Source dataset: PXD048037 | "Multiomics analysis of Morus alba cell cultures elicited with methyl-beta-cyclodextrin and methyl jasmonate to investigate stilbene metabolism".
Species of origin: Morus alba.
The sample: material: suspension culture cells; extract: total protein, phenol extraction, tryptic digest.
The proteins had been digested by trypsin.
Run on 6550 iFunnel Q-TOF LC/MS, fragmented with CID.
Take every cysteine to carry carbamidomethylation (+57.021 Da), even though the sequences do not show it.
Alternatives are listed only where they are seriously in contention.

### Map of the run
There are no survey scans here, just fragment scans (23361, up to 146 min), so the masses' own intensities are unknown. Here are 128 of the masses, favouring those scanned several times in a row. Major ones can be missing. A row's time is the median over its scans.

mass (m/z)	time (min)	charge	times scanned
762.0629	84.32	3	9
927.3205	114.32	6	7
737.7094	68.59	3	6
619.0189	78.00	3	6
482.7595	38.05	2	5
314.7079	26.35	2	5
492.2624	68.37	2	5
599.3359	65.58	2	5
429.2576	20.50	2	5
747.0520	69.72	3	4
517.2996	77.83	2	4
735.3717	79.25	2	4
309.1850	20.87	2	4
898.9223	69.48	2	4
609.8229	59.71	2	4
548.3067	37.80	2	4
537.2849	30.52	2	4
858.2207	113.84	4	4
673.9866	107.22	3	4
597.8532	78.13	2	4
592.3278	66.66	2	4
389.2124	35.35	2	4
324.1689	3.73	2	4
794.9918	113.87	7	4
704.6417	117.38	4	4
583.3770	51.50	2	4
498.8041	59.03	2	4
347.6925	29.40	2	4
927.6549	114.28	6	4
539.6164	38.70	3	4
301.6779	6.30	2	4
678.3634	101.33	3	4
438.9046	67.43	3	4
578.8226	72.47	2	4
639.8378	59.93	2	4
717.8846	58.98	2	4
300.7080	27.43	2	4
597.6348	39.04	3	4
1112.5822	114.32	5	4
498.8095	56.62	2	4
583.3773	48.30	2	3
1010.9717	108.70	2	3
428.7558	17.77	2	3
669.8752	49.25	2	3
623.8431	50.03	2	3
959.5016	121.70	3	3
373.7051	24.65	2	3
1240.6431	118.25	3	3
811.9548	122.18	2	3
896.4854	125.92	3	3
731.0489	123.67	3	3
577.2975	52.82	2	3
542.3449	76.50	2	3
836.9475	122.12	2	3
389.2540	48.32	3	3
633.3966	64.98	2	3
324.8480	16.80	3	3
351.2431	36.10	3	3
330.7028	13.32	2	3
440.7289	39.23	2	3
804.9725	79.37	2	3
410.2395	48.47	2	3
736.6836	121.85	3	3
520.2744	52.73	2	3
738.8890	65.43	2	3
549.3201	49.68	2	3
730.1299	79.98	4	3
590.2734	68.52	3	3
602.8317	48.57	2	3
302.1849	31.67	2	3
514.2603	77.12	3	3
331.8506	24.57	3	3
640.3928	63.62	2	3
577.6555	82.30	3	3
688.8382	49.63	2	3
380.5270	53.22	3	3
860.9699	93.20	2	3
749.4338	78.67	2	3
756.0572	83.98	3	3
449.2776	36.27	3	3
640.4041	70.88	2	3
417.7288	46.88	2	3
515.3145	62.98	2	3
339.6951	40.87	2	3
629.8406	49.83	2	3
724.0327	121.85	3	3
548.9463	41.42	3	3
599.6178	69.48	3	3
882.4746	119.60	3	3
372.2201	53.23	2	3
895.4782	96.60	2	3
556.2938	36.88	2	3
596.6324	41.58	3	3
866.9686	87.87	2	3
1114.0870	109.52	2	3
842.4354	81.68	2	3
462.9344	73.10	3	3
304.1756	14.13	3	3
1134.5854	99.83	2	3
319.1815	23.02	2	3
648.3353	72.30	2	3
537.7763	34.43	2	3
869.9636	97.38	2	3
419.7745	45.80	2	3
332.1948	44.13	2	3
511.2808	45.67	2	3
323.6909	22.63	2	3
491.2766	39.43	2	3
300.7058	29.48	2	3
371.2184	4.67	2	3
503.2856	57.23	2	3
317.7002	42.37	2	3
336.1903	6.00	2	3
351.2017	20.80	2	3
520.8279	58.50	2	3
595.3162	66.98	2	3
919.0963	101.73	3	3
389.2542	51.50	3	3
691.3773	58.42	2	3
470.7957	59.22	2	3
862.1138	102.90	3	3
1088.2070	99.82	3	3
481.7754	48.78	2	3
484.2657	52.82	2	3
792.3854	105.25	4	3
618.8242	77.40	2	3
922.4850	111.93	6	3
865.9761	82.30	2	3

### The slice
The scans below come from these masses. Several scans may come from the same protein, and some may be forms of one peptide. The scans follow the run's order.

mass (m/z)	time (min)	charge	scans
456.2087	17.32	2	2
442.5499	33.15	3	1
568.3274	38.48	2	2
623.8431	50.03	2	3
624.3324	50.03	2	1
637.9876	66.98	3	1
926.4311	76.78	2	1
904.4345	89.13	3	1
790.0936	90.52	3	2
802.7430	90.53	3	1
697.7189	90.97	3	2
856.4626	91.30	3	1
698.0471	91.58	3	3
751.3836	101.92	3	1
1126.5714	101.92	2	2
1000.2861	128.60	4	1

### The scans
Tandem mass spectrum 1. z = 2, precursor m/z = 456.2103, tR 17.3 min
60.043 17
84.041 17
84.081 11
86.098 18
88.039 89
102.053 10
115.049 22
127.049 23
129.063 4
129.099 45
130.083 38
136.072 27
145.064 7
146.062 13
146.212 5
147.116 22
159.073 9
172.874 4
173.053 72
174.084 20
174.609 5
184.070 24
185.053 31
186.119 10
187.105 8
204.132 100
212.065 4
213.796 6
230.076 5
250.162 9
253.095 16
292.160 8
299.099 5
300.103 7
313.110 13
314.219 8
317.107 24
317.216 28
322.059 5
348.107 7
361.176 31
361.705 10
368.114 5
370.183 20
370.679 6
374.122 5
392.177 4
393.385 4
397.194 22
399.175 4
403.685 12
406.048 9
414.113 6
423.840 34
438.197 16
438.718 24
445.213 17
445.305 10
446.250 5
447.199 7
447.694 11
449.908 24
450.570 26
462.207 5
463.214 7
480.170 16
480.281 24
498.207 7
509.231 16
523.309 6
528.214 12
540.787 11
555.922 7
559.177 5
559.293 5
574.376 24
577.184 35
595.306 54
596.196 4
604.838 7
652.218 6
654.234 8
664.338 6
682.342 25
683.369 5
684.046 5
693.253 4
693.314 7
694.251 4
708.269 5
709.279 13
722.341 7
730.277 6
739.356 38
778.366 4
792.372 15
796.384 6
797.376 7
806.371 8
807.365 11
Candidate: DGGSDYLGK (99%)
Peak assignments: 204.132 (y2); 88.039 (a1); 173.053 (b2); 595.306 (y5); 739.356 (y7); 577.184 (b6-H2O); 361.176 (y7-H2O^2); 317.216 (y3); 682.342 (y6); 317.107 (b4); 480.281 (y4); 115.049 (internal GG); 147.116 (y1); 370.183 (y7^2); 86.098 (imm. L/I); 60.043 (imm. S); 447.694 (precursor-NH3^2); 84.081 (imm. K-NH3); 187.105 (y2-NH3); 145.064 (a2); 722.341 (y7-NH3); 447.199 (precursor-H2O^2); 796.384 (y8); 664.338 (y6-H2O); 230.076 (b3); 299.099 (b4-H2O); 778.366 (y8-H2O); 212.065 (b3-H2O)

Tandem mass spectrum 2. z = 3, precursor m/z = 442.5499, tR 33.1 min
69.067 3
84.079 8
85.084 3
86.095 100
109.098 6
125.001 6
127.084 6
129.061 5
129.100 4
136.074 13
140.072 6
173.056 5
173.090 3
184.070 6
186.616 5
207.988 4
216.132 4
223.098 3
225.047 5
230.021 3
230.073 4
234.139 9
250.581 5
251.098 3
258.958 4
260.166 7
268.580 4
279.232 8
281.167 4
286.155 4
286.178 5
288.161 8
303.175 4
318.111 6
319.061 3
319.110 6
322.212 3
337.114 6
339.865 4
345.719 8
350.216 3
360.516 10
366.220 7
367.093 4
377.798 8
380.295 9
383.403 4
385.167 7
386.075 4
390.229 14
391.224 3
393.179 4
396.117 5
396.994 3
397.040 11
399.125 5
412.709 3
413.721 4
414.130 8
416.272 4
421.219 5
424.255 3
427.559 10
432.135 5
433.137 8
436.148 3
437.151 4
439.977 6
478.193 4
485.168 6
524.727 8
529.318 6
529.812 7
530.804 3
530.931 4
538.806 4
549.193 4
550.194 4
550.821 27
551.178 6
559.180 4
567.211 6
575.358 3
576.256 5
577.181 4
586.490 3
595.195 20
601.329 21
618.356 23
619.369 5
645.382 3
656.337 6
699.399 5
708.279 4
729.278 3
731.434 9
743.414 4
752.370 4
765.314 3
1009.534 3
Compared with scan 1, the neutral mass is about 414.22 Da heavier. Recurring here: that scan's b2 and b3. Shifted by that mass: that scan's y2 to 618.356 (y6 here), y3 to 731.434 (y7 here), y5 to 1009.534 (y9 here).
Candidate: DGGSDYLGK(carb)GVSK (90%)
Peak assignments: 86.095 (imm. L/I); 618.356 (y6); 601.329 (y6-NH3); 595.195 (b6); 390.229 (y4); 136.074 (imm. Y); 234.139 (y2); 731.434 (y7); 414.130 (b5-H2O); 84.079 (imm. K-NH3); 366.220 (y7^2); 186.616 (y4-H2O^2); 432.135 (b5); 173.056 (b2); 216.132 (y2-H2O); 129.100 (y1-H2O); 281.167 (y5^2); 230.073 (b3); 708.279 (b7); 577.181 (b6-H2O); 765.314 (b8); 1009.534 (y9)

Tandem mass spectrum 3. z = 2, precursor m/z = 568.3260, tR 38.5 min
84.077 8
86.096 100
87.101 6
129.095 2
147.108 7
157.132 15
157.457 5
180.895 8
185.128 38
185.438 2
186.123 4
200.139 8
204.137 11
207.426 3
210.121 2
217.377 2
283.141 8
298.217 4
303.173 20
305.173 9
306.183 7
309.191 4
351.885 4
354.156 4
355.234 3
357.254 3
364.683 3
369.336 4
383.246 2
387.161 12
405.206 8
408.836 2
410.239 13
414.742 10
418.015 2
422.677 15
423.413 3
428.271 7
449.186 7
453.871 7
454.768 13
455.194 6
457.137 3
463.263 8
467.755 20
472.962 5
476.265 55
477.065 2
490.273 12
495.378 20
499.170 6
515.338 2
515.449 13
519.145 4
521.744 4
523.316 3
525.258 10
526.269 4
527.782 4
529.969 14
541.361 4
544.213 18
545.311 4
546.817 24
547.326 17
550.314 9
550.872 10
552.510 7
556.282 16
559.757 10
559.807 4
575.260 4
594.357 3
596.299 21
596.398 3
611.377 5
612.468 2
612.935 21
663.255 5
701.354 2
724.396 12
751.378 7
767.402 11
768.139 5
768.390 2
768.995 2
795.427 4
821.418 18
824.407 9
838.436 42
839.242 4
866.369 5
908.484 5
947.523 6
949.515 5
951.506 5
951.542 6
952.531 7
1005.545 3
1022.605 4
Candidate: IAIAK(carb)AGYTGK (90%)
Peak assignments: 86.096 (imm. L/I); 476.265 (y9^2); 838.436 (y8); 185.128 (b2); 596.299 (y6); 467.755 (y9-NH3^2); 821.418 (y8-NH3); 157.132 (a2); 767.402 (y7); 204.137 (y2); 525.258 (y5); 951.542 (y9); 611.377 (b6); 298.217 (b3); 559.807 (precursor-NH3^2); 186.123 (y2-H2O); 1005.545 (y10-NH3); 594.357 (b6-NH3); 523.316 (b5-NH3)

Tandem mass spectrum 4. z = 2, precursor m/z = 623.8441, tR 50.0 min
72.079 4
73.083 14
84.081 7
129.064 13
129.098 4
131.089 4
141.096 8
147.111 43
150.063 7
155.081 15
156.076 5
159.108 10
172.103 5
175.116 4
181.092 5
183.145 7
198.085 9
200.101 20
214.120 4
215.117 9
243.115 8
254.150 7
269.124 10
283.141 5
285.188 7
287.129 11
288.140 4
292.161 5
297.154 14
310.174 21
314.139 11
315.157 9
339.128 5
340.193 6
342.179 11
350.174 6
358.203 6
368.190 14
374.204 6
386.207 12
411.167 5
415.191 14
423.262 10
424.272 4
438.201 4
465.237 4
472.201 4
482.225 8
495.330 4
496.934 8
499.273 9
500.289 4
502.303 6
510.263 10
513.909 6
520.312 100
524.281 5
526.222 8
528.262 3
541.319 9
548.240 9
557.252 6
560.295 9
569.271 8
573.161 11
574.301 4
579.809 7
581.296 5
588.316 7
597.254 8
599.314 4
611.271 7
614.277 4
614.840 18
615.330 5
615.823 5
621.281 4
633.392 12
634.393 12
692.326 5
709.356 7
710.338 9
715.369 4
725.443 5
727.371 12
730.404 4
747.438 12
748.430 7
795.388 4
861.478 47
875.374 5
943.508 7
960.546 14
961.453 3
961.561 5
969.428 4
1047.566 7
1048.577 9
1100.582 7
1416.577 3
Candidate: AGASVNNIPLYK (99%)
Peak assignments: 520.312 (y4); 861.478 (y7); 147.111 (y1); 310.174 (y2); 200.101 (b3); 614.840 (precursor-H2O^2); 368.190 (b5-H2O); 415.191 (internal SVNN); 960.546 (y8); 129.064 (b2); 386.207 (b5); 727.371 (b8); 633.392 (y5); 747.438 (y6); 287.129 (b4); 423.262 (y3); 269.124 (b4-H2O); 1048.577 (y9 13C); 710.338 (b8-NH3); 482.225 (b6-H2O); 597.254 (b7-NH3); 1100.582 (b11); 1047.566 (y9); 709.356 (b8-H2O); 84.081 (imm. K-NH3); 588.316 (y11^2); 579.809 (y11-NH3^2); 943.508 (y8-NH3); 358.203 (a5); 374.204 (internal PLY); 615.330 (precursor-NH3^2); 292.161 (y2-H2O); 72.079 (imm. V); 730.404 (y6-NH3); 614.277 (b7)

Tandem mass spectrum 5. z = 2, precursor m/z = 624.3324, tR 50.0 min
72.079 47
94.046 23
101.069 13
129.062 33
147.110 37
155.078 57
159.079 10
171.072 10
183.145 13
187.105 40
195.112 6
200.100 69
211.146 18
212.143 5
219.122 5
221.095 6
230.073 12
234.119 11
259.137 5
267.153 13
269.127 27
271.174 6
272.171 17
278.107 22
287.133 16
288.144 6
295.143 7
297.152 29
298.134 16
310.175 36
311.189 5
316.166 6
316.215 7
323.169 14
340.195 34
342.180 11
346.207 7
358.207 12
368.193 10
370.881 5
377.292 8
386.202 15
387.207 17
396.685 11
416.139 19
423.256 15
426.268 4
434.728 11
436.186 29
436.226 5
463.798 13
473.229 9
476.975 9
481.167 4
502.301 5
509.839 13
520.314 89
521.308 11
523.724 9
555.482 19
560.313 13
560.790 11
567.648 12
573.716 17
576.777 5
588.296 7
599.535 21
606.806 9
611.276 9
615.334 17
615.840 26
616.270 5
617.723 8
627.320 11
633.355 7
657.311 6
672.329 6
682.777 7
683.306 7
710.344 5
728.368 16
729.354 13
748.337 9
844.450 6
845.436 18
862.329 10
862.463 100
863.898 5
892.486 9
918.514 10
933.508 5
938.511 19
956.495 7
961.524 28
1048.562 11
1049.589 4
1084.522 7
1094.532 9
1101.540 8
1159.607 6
Against scan 4, the neutral mass is about 0.98 Da heavier. The peaks in common include that scan's b3, b4, b5, y1, y2, y3 and y4. Moved by the same mass: scan 4's b11 to 1101.540, y7 to 862.463, y8 to 961.524, y9 to 1048.562.
Candidate: AGASVNN(deam)IPLYK (60%); or AGASVN(deam)NIPLYK (35%)
Too few site-determining ions to place the modification firmly.
Peak assignments for the leading candidate: 862.463 (y7); 520.314 (y4); 200.100 (b3); 72.079 (imm. V); 147.110 (y1); 310.175 (y2); 961.524 (y8); 269.127 (b4-H2O); 938.511 (b10); 845.436 (y7-NH3); 615.334 (precursor-H2O^2); 728.368 (b8); 287.133 (b4); 386.202 (b5); 423.256 (y3); 101.069 (a2); 560.313 (y10^2); 358.207 (a5); 1048.562 (y9); 368.193 (b5-H2O); 1101.540 (b11); 1084.522 (b11-NH3); 1159.607 (y11-NH3); 710.344 (b8-H2O); 259.137 (a4); 502.301 (y4-H2O)

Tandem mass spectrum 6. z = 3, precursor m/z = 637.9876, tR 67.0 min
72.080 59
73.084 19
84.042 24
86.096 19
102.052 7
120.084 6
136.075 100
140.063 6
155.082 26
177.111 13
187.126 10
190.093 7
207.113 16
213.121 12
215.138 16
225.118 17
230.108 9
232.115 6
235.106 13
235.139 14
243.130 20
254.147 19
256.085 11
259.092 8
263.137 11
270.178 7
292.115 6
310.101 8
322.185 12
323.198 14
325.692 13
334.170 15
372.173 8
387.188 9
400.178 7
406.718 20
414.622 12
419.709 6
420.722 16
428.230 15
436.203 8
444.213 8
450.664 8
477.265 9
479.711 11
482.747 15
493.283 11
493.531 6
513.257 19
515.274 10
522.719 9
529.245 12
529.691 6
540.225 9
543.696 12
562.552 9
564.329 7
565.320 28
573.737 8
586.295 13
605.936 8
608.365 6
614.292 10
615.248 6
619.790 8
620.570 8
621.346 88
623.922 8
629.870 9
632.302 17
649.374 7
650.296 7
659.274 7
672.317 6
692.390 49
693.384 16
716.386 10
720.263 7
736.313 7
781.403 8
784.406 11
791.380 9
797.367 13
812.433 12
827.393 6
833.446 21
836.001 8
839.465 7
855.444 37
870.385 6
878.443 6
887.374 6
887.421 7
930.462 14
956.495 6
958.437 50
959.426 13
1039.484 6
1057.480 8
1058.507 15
Candidate: IEEELGSEAVYAGAK(carb)FR (90%)
Peak assignments: 136.075 (imm. Y); 621.346 (y5); 72.080 (imm. V); 958.437 (b9); 692.390 (y6); 855.444 (y7); 243.130 (b2); 86.096 (imm. L/I); 632.302 (precursor-NH3^3); 215.138 (a2); 428.230 (y7^2); 322.185 (y2); 493.283 (y3); 614.292 (b5); 387.188 (internal ELGS); 372.173 (b3); 564.329 (y4); 1039.484 (b10-H2O); 419.709 (y7-NH3^2)

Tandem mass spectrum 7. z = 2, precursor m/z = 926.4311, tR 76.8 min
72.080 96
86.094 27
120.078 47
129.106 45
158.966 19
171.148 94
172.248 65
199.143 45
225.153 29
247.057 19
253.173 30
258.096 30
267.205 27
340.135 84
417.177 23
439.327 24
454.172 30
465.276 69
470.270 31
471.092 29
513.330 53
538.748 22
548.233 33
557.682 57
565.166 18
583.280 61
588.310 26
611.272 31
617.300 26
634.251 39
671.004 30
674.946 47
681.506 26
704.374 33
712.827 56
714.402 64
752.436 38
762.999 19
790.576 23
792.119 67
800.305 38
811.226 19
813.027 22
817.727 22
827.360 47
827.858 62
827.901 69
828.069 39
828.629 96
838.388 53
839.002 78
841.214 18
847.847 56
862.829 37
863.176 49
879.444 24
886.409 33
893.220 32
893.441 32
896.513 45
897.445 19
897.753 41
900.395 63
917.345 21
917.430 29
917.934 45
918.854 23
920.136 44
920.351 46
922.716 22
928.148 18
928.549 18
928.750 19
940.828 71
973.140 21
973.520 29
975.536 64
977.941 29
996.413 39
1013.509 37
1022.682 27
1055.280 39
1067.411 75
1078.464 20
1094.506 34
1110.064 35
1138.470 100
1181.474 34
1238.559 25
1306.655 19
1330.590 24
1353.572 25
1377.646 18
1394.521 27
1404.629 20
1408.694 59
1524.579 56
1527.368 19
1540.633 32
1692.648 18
Candidate: VVIGMDVAASEFYGEDK with a sodium ion in place of a proton (+21.982 Da); the site is not settled (35%)
Peak assignments: 1138.470 (y10); 72.080 (imm. V); 171.148 (a2); 1067.411 (y9); 827.858 (y15^2 13C); 827.360 (y15^2); 120.078 (imm. F); 199.143 (b2); 917.934 (precursor-H2O^2 13C); 1094.506 (b11); 1540.633 (y14); 611.272 (y5); 917.430 (precursor-H2O^2); 86.094 (imm. L/I); 1404.629 (b13)

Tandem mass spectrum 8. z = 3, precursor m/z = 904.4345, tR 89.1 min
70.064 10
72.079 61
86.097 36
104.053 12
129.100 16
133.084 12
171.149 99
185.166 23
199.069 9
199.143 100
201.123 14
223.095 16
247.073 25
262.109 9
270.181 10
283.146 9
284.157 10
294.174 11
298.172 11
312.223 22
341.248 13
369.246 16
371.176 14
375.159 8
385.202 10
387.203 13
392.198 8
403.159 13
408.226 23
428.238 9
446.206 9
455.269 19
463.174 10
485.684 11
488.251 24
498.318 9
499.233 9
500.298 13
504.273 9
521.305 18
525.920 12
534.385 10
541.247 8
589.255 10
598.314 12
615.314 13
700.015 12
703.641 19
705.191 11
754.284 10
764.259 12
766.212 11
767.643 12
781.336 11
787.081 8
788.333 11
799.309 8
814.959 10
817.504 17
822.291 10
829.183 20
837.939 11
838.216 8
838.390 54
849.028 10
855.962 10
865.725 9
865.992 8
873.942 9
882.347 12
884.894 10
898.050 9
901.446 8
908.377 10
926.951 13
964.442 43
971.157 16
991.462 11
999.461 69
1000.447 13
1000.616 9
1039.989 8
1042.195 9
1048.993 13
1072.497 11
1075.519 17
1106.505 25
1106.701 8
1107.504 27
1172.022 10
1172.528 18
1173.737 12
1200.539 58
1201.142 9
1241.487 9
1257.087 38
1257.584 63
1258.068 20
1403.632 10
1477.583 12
Candidate: VVIGMDVAASEFYGEDKTYDLNFK (90%)
Peak assignments: 199.143 (b2); 171.149 (a2); 999.461 (y17^2); 1257.584 (y22^2 13C); 72.079 (imm. V); 1200.539 (y21^2); 838.390 (y22^3); 1257.087 (y22^2); 86.097 (imm. L/I); 1106.505 (y19^2); 408.226 (y3); 312.223 (b3); 521.305 (y4); 1172.528 (y20^2 13C); 129.100 (y1-H2O); 369.246 (b4); 1048.993 (y18^2); 615.314 (b6); 500.298 (b5); 104.053 (imm. M); 884.894 (y14^2); 1172.022 (y20^2); 270.181 (internal VIG); 504.273 (y4-NH3); 1039.989 (y18-H2O^2)

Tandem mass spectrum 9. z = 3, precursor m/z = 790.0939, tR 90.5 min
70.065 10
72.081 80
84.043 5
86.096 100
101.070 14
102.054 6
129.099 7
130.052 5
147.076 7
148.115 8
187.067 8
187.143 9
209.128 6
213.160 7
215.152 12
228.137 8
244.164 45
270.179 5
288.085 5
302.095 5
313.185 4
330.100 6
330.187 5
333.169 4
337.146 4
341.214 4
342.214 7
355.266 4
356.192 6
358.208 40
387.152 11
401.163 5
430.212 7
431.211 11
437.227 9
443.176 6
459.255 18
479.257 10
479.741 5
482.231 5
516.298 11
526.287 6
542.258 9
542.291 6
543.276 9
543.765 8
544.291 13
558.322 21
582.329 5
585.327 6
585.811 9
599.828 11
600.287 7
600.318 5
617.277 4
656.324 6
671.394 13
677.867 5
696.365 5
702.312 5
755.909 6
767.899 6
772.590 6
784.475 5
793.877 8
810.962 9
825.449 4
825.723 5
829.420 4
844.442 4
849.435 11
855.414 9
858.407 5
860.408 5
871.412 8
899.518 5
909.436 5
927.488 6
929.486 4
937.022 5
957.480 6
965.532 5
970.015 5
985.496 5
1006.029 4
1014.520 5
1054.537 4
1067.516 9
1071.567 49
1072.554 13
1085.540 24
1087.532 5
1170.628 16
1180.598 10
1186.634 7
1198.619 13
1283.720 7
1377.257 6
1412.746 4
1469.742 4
Candidate: LTSEIGEQVQIVGDDLLVTNPK (99%)
Peak assignments: 86.096 (imm. L/I); 72.081 (imm. V); 1071.567 (y10); 244.164 (y2); 358.208 (y3); 1085.540 (b10); 558.322 (y5); 459.255 (y4); 1170.628 (y11); 101.070 (imm. Q); 544.291 (b5); 1198.619 (b11); 671.394 (y6); 431.211 (b4); 387.152 (internal VGDD); 516.298 (a5); 1180.598 (b11-H2O); 70.065 (imm. P); 187.143 (a2); 585.811 (y11^2); 1067.516 (b10-H2O); 810.962 (y15-H2O^2); 213.160 (internal IV); 1283.720 (y12); 755.909 (y14^2); 356.192 (internal QVQ); 102.054 (imm. E); 526.287 (b5-H2O); 957.480 (b9); 858.407 (b8); 1014.520 (y9); 270.179 (internal IVG); 784.475 (y7); 401.163 (internal GDDL); 84.043 (imm. E-H2O); 899.518 (y8); 341.214 (internal VQI); 929.486 (a9); 1054.537 (y10-NH3); 1469.742 (b14)

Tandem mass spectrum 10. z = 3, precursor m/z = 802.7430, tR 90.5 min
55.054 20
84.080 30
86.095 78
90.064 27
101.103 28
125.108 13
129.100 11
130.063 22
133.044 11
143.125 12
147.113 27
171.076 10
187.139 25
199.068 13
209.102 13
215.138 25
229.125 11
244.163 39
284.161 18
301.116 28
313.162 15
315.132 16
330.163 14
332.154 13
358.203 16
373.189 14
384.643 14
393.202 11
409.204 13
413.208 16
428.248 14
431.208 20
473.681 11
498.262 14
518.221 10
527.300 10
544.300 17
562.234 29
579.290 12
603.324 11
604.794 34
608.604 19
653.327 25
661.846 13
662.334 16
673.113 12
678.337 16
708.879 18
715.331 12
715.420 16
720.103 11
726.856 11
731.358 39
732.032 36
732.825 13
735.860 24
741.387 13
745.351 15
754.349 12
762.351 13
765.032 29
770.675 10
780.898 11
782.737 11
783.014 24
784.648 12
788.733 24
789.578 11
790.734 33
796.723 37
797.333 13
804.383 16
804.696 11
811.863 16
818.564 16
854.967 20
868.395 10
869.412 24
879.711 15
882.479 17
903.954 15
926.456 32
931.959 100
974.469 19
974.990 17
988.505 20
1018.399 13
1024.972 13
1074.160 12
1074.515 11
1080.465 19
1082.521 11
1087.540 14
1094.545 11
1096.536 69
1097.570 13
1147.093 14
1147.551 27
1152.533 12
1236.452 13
Candidate: LTSEIGEQVQIVGDDLLVTNPK and a potassium ion in place of a proton (+37.956 Da), position not fixed by the fragments (25%)
Peak assignments: 931.959 (y17^2); 86.095 (imm. L/I); 1096.536 (y20^2); 244.163 (y2); 731.358 (y20^3); 796.723 (precursor-H2O^3); 604.794 (y11^2); 84.080 (imm. K-NH3); 147.113 (y1); 215.138 (b2); 187.139 (a2); 988.505 (y18^2); 431.208 (b4); 284.161 (b3-H2O); 544.300 (b5); 882.479 (y8-NH3); 413.208 (b4-H2O); 358.203 (y3); 428.248 (internal LVTN); 330.163 (internal SEI); 1087.540 (y20-H2O^2); 129.100 (y1-H2O)

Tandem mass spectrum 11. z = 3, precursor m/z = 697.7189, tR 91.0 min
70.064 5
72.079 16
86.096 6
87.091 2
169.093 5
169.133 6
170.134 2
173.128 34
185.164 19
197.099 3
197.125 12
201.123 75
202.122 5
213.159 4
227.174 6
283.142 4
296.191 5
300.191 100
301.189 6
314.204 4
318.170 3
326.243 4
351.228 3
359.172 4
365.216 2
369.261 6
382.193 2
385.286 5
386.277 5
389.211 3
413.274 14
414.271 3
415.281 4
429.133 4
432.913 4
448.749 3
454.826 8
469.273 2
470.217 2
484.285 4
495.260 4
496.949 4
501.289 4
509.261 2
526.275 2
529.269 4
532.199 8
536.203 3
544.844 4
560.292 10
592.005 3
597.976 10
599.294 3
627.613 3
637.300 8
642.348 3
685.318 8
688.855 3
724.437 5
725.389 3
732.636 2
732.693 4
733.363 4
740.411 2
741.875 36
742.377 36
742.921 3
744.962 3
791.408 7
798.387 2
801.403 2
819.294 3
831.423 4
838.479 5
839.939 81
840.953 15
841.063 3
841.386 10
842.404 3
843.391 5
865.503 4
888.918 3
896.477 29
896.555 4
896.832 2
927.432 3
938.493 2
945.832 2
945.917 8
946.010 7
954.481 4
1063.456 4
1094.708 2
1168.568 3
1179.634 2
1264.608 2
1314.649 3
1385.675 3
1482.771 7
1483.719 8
Candidate: SLVLPVPAFNVINGGSHAGNK (99%)
Peak assignments: 300.191 (b3); 839.939 (y17^2); 201.123 (b2); 742.377 (y15^2 13C); 741.875 (y15^2); 173.128 (a2); 896.477 (y18^2); 185.164 (internal LV-CO); 72.079 (imm. V); 413.274 (b4); 841.386 (y9); 946.010 (y19^2); 791.408 (y16^2); 86.096 (imm. L/I); 70.064 (imm. P); 954.481 (y10); 733.363 (y15-NH3^2); 326.243 (internal LVL); 213.159 (internal LV); 831.423 (y17-NH3^2); 1385.675 (y14); 389.211 (y4); 1314.649 (y13); 365.216 (internal PVPA); 526.275 (y5)

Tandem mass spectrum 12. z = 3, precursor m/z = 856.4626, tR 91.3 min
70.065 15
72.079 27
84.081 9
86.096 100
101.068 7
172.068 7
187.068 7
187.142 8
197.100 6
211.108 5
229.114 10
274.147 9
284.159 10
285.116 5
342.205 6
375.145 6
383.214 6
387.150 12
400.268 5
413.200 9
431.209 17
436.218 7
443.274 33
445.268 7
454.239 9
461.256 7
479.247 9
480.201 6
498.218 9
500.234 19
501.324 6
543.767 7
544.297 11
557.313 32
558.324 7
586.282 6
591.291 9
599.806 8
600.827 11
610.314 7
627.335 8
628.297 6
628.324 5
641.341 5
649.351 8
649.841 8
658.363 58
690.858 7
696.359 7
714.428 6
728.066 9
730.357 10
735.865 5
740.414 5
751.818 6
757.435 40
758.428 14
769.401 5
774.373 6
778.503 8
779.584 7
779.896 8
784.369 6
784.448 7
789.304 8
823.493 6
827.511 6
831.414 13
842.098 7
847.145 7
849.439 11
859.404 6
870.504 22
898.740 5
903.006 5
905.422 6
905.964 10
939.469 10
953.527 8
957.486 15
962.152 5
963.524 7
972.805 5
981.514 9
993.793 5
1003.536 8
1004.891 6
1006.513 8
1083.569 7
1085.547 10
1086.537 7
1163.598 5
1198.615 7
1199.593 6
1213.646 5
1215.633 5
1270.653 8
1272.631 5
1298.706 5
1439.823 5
Against scan 9, this peptide measures about 199.11 Da heavier. Shared peaks include scan 9's b4, b5, b9, b10 and b11. Shifted by that mass: scan 9's y2 to 443.274 (y3 here), y3 to 557.313 (y4 here), y4 to 658.363 (y5 here), y5 to 757.435 (y6 here), y6 to 870.504 (y7 here).
Candidate: LTSEIGEQVQIVGDDLLVTNPK(carb)R (90%)
Peak assignments: 86.096 (imm. L/I); 658.363 (y5); 757.435 (y6); 443.274 (y3); 557.313 (y4); 72.079 (imm. V); 870.504 (y7); 431.209 (b4); 957.486 (b9); 70.065 (imm. P); 387.150 (internal VGDD); 544.297 (b5); 730.357 (b7); 284.159 (b3-H2O); 939.469 (b9-H2O); 1085.547 (b10); 413.200 (b4-H2O); 627.335 (y11-NH3^2); 1003.536 (y18-H2O^2); 187.142 (a2); 1270.653 (y11); 1198.615 (b11); 1213.646 (y10); 641.341 (y5-NH3); 740.414 (y6-NH3)

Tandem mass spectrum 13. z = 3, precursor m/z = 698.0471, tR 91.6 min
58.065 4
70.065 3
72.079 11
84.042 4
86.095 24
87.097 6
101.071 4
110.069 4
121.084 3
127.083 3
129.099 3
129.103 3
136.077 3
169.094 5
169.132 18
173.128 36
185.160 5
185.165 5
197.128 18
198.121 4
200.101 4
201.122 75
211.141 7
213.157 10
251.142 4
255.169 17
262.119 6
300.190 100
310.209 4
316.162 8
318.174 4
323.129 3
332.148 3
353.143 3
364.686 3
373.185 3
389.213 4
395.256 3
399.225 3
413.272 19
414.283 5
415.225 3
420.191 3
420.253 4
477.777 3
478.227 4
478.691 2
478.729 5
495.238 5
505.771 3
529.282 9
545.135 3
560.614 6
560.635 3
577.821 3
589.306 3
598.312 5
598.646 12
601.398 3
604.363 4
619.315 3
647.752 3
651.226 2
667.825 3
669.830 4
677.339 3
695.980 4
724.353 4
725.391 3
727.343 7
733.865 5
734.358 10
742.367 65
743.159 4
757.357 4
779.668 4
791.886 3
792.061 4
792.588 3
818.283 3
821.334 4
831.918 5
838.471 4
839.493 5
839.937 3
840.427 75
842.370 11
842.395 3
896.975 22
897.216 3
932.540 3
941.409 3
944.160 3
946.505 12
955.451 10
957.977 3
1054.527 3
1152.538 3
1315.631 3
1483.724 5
Relative to scan 11, the neutral mass is about 0.98 Da heavier. The peaks in common include scan 11's b2, b3, b4 and y4. Shifted by that mass, divided by the ion's charge: that scan's y9 to 842.370, y10 to 955.451, y13 to 1315.631, y15^2 to 742.367, y16^2 to 791.886.
Candidate: SLVLPVPAFNVIN(deam)GGSHAGNK (99%)
Peak assignments: 300.190 (b3); 840.427 (y17^2); 201.122 (b2); 742.367 (y15^2); 173.128 (a2); 86.095 (imm. L/I); 896.975 (y18^2); 413.272 (b4); 169.132 (internal PV-CO); 197.128 (internal PV); 946.505 (y19^2); 72.079 (imm. V); 842.370 (y9); 213.157 (internal LV); 955.451 (y10); 316.162 (internal PAF); 727.343 (y8); 211.141 (internal LP); 262.119 (internal FN); 1483.724 (y15); 185.165 (internal LV-CO); 598.312 (y18^3); 831.918 (y17-NH3^2); 478.729 (y10^2 13C); 478.227 (y10^2); 389.213 (y4); 318.174 (y3); 110.069 (imm. H); 310.209 (internal VLP); 70.065 (imm. P); 791.886 (y16^2); 1054.527 (y11); 395.256 (b4-H2O); 1315.631 (y13); 129.103 (y1-H2O)

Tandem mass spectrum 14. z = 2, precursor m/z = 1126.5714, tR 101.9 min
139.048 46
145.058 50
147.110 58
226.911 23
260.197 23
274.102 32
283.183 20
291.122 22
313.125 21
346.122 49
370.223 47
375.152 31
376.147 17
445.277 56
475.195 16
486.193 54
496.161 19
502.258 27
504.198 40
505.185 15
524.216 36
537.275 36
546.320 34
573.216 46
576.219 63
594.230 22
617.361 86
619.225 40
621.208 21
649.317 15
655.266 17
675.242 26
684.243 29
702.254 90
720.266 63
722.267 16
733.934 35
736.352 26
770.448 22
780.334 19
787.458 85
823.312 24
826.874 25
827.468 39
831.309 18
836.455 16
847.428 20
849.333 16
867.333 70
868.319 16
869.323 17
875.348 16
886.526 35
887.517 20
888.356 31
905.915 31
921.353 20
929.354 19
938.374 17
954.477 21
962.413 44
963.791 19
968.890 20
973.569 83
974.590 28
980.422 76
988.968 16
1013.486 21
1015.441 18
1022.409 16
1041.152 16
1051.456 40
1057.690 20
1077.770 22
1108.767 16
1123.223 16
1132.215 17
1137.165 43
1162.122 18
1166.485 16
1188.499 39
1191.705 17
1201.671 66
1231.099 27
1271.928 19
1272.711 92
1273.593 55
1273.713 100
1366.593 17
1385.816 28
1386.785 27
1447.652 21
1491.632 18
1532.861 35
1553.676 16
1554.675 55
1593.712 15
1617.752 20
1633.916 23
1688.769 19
Candidate: SGETEDTFIADLSVGLATGQIK (99%)
Peak assignments: 1273.713 (y13 13C); 1272.711 (y13); 702.254 (b7-H2O); 617.361 (y6); 787.458 (y8); 973.569 (y10); 980.422 (b9); 867.333 (b8); 1201.671 (y12); 720.266 (b7); 147.110 (y1); 445.277 (y4); 145.058 (b2); 346.122 (internal TED); 962.413 (b9-H2O); 619.225 (b6); 1051.456 (b10); 504.198 (b5); 1532.861 (y15); 886.526 (y9); 546.320 (y5); 274.102 (b3); 375.152 (b4); 1385.816 (y14); 1633.916 (y16); 260.197 (y2); 770.448 (y8-NH3); 1447.652 (b14-H2O); 1617.752 (b16-H2O); 1688.769 (b17-H2O); 1366.593 (b13); 849.333 (b8-H2O); 1166.485 (b11)

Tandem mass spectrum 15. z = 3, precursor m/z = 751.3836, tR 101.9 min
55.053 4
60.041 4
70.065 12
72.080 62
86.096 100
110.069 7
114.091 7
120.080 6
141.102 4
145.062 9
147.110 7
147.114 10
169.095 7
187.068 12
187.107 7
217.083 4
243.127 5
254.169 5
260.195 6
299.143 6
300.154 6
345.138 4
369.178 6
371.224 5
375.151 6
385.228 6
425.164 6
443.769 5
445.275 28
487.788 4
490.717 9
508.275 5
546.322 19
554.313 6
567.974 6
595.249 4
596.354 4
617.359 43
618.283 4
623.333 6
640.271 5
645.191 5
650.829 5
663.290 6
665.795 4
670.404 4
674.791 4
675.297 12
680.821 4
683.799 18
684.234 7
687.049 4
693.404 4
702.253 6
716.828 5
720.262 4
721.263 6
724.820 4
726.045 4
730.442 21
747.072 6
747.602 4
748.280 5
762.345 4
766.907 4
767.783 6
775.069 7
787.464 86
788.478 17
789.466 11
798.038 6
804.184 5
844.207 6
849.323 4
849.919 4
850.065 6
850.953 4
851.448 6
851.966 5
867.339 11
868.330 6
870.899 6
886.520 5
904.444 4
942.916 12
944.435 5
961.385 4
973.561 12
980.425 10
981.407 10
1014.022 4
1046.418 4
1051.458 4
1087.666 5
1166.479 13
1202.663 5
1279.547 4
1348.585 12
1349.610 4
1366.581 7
Same neutral mass as scan 14, in a different charge state and at about the same time. Shared peaks include scan 14's y1, y2, y4, y5, y6, y8, y9 and y10.
Candidate: SGETEDTFIADLSVGLATGQIK (99%)
Peak assignments: 86.096 (imm. L/I); 787.464 (y8); 72.080 (imm. V); 617.359 (y6); 445.275 (y4); 730.442 (y7); 546.322 (y5); 1166.479 (b11); 1348.585 (b13-H2O); 973.561 (y10); 867.339 (b8); 980.425 (b9); 147.114 (y1); 145.062 (b2); 187.107 (internal SV); 169.095 (internal SV-H2O); 1366.581 (b13); 120.080 (imm. F); 702.253 (b7-H2O); 385.228 (y8-H2O^2); 375.151 (b4); 300.154 (internal IAD); 260.195 (y2); 443.769 (y9^2); 371.224 (y3-NH3); 886.520 (y9); 720.262 (b7); 849.323 (b8-H2O); 1051.458 (b10); 1279.547 (b12); 217.083 (internal DT); 693.404 (y14^2)

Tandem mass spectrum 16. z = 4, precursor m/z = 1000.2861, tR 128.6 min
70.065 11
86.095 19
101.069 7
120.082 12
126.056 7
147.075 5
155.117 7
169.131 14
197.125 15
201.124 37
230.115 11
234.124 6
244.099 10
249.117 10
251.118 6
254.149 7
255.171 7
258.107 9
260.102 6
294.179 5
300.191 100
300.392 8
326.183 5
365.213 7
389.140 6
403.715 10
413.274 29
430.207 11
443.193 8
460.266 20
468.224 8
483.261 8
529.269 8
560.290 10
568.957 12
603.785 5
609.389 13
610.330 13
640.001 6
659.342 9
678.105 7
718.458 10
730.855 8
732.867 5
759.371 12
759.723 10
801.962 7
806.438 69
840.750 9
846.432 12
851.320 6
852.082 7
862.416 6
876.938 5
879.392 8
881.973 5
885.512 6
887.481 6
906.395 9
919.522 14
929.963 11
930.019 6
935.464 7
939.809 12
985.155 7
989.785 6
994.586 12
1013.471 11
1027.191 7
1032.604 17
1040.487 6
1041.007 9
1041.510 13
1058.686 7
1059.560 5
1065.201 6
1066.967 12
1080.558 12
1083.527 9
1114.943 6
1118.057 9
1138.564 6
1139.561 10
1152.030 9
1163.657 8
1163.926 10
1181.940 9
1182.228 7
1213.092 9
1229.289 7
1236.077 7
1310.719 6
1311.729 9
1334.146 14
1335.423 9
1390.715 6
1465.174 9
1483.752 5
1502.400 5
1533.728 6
Candidate: SLVLPVPAFNVINGGSHAGNK(carb)LAMQEFMILPVGASTFK (35%)
Peak assignments: 300.191 (b3); 806.438 (y8); 201.124 (b2); 413.274 (b4); 460.266 (y9^2); 86.095 (imm. L/I); 1032.604 (y10); 919.522 (y9); 610.330 (y6); 609.389 (b6); 120.082 (imm. F); 430.207 (internal PAFN); 70.065 (imm. P); 840.750 (y23^3); 1311.729 (y12 13C); 1163.657 (y11); 254.149 (internal PVG); 1027.191 (b29^3); 1310.719 (y12); 887.481 (b18^2); 876.938 (y16-NH3^2); 294.179 (y2); 1483.752 (b28^2)

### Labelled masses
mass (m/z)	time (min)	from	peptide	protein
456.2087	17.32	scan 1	DGGSDYLGK	phosphopyruvate hydratase (W9RDF9)
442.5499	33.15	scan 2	DGGSDYLGK(carb)GVSK	phosphopyruvate hydratase (W9RDF9)
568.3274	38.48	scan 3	IAIAK(carb)AGYTGK	phosphopyruvate hydratase (W9RDF9)
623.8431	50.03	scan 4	AGASVNNIPLYK	phosphopyruvate hydratase (W9RDF9)
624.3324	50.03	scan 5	AGASVNN(deam)IPLYK (site uncertain)	phosphopyruvate hydratase (W9RDF9)
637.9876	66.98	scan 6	IEEELGSEAVYAGAK(carb)FR	phosphopyruvate hydratase (W9RDF9)
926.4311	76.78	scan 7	VVIGMDVAASEFYGEDK with a sodium ion in place of a proton (+21.982 Da); the site is not settled (only a guess)	phosphopyruvate hydratase (W9RDF9), if the peptide is right
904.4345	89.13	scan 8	VVIGMDVAASEFYGEDKTYDLNFK	phosphopyruvate hydratase (W9RDF9)
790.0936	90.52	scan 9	LTSEIGEQVQIVGDDLLVTNPK	phosphopyruvate hydratase (W9RDF9)
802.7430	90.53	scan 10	LTSEIGEQVQIVGDDLLVTNPK + a potassium ion in place of a proton (+37.956 Da) (site open) (only a guess)	phosphopyruvate hydratase (W9RDF9), if the peptide is right
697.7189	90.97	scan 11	SLVLPVPAFNVINGGSHAGNK	phosphopyruvate hydratase (W9RDF9)
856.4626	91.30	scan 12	LTSEIGEQVQIVGDDLLVTNPK(carb)R	phosphopyruvate hydratase (W9RDF9)
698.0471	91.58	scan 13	SLVLPVPAFNVIN(deam)GGSHAGNK	phosphopyruvate hydratase (W9RDF9)
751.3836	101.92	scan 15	SGETEDTFIADLSVGLATGQIK	phosphopyruvate hydratase (W9RDF9)
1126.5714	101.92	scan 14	SGETEDTFIADLSVGLATGQIK	phosphopyruvate hydratase (W9RDF9)
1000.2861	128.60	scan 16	SLVLPVPAFNVINGGSHAGNK(carb)LAMQEFMILPVGASTFK (only a guess)	phosphopyruvate hydratase (W9RDF9), if the peptide is right

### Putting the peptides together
- Scans 1, 2, 3, 4, 5, 6, 8, 9, 11, 12, 13, 14 and 15: 10 peptides of phosphopyruvate hydratase (L484_003561, W9RDF9, Morus notabilis). These scans cover residues 53-65, 126-137, 147-167, 234-268, 314-336, 382-403 and 422-438 of its 444 residues. Scans 7, 10 and 16 may belong here too.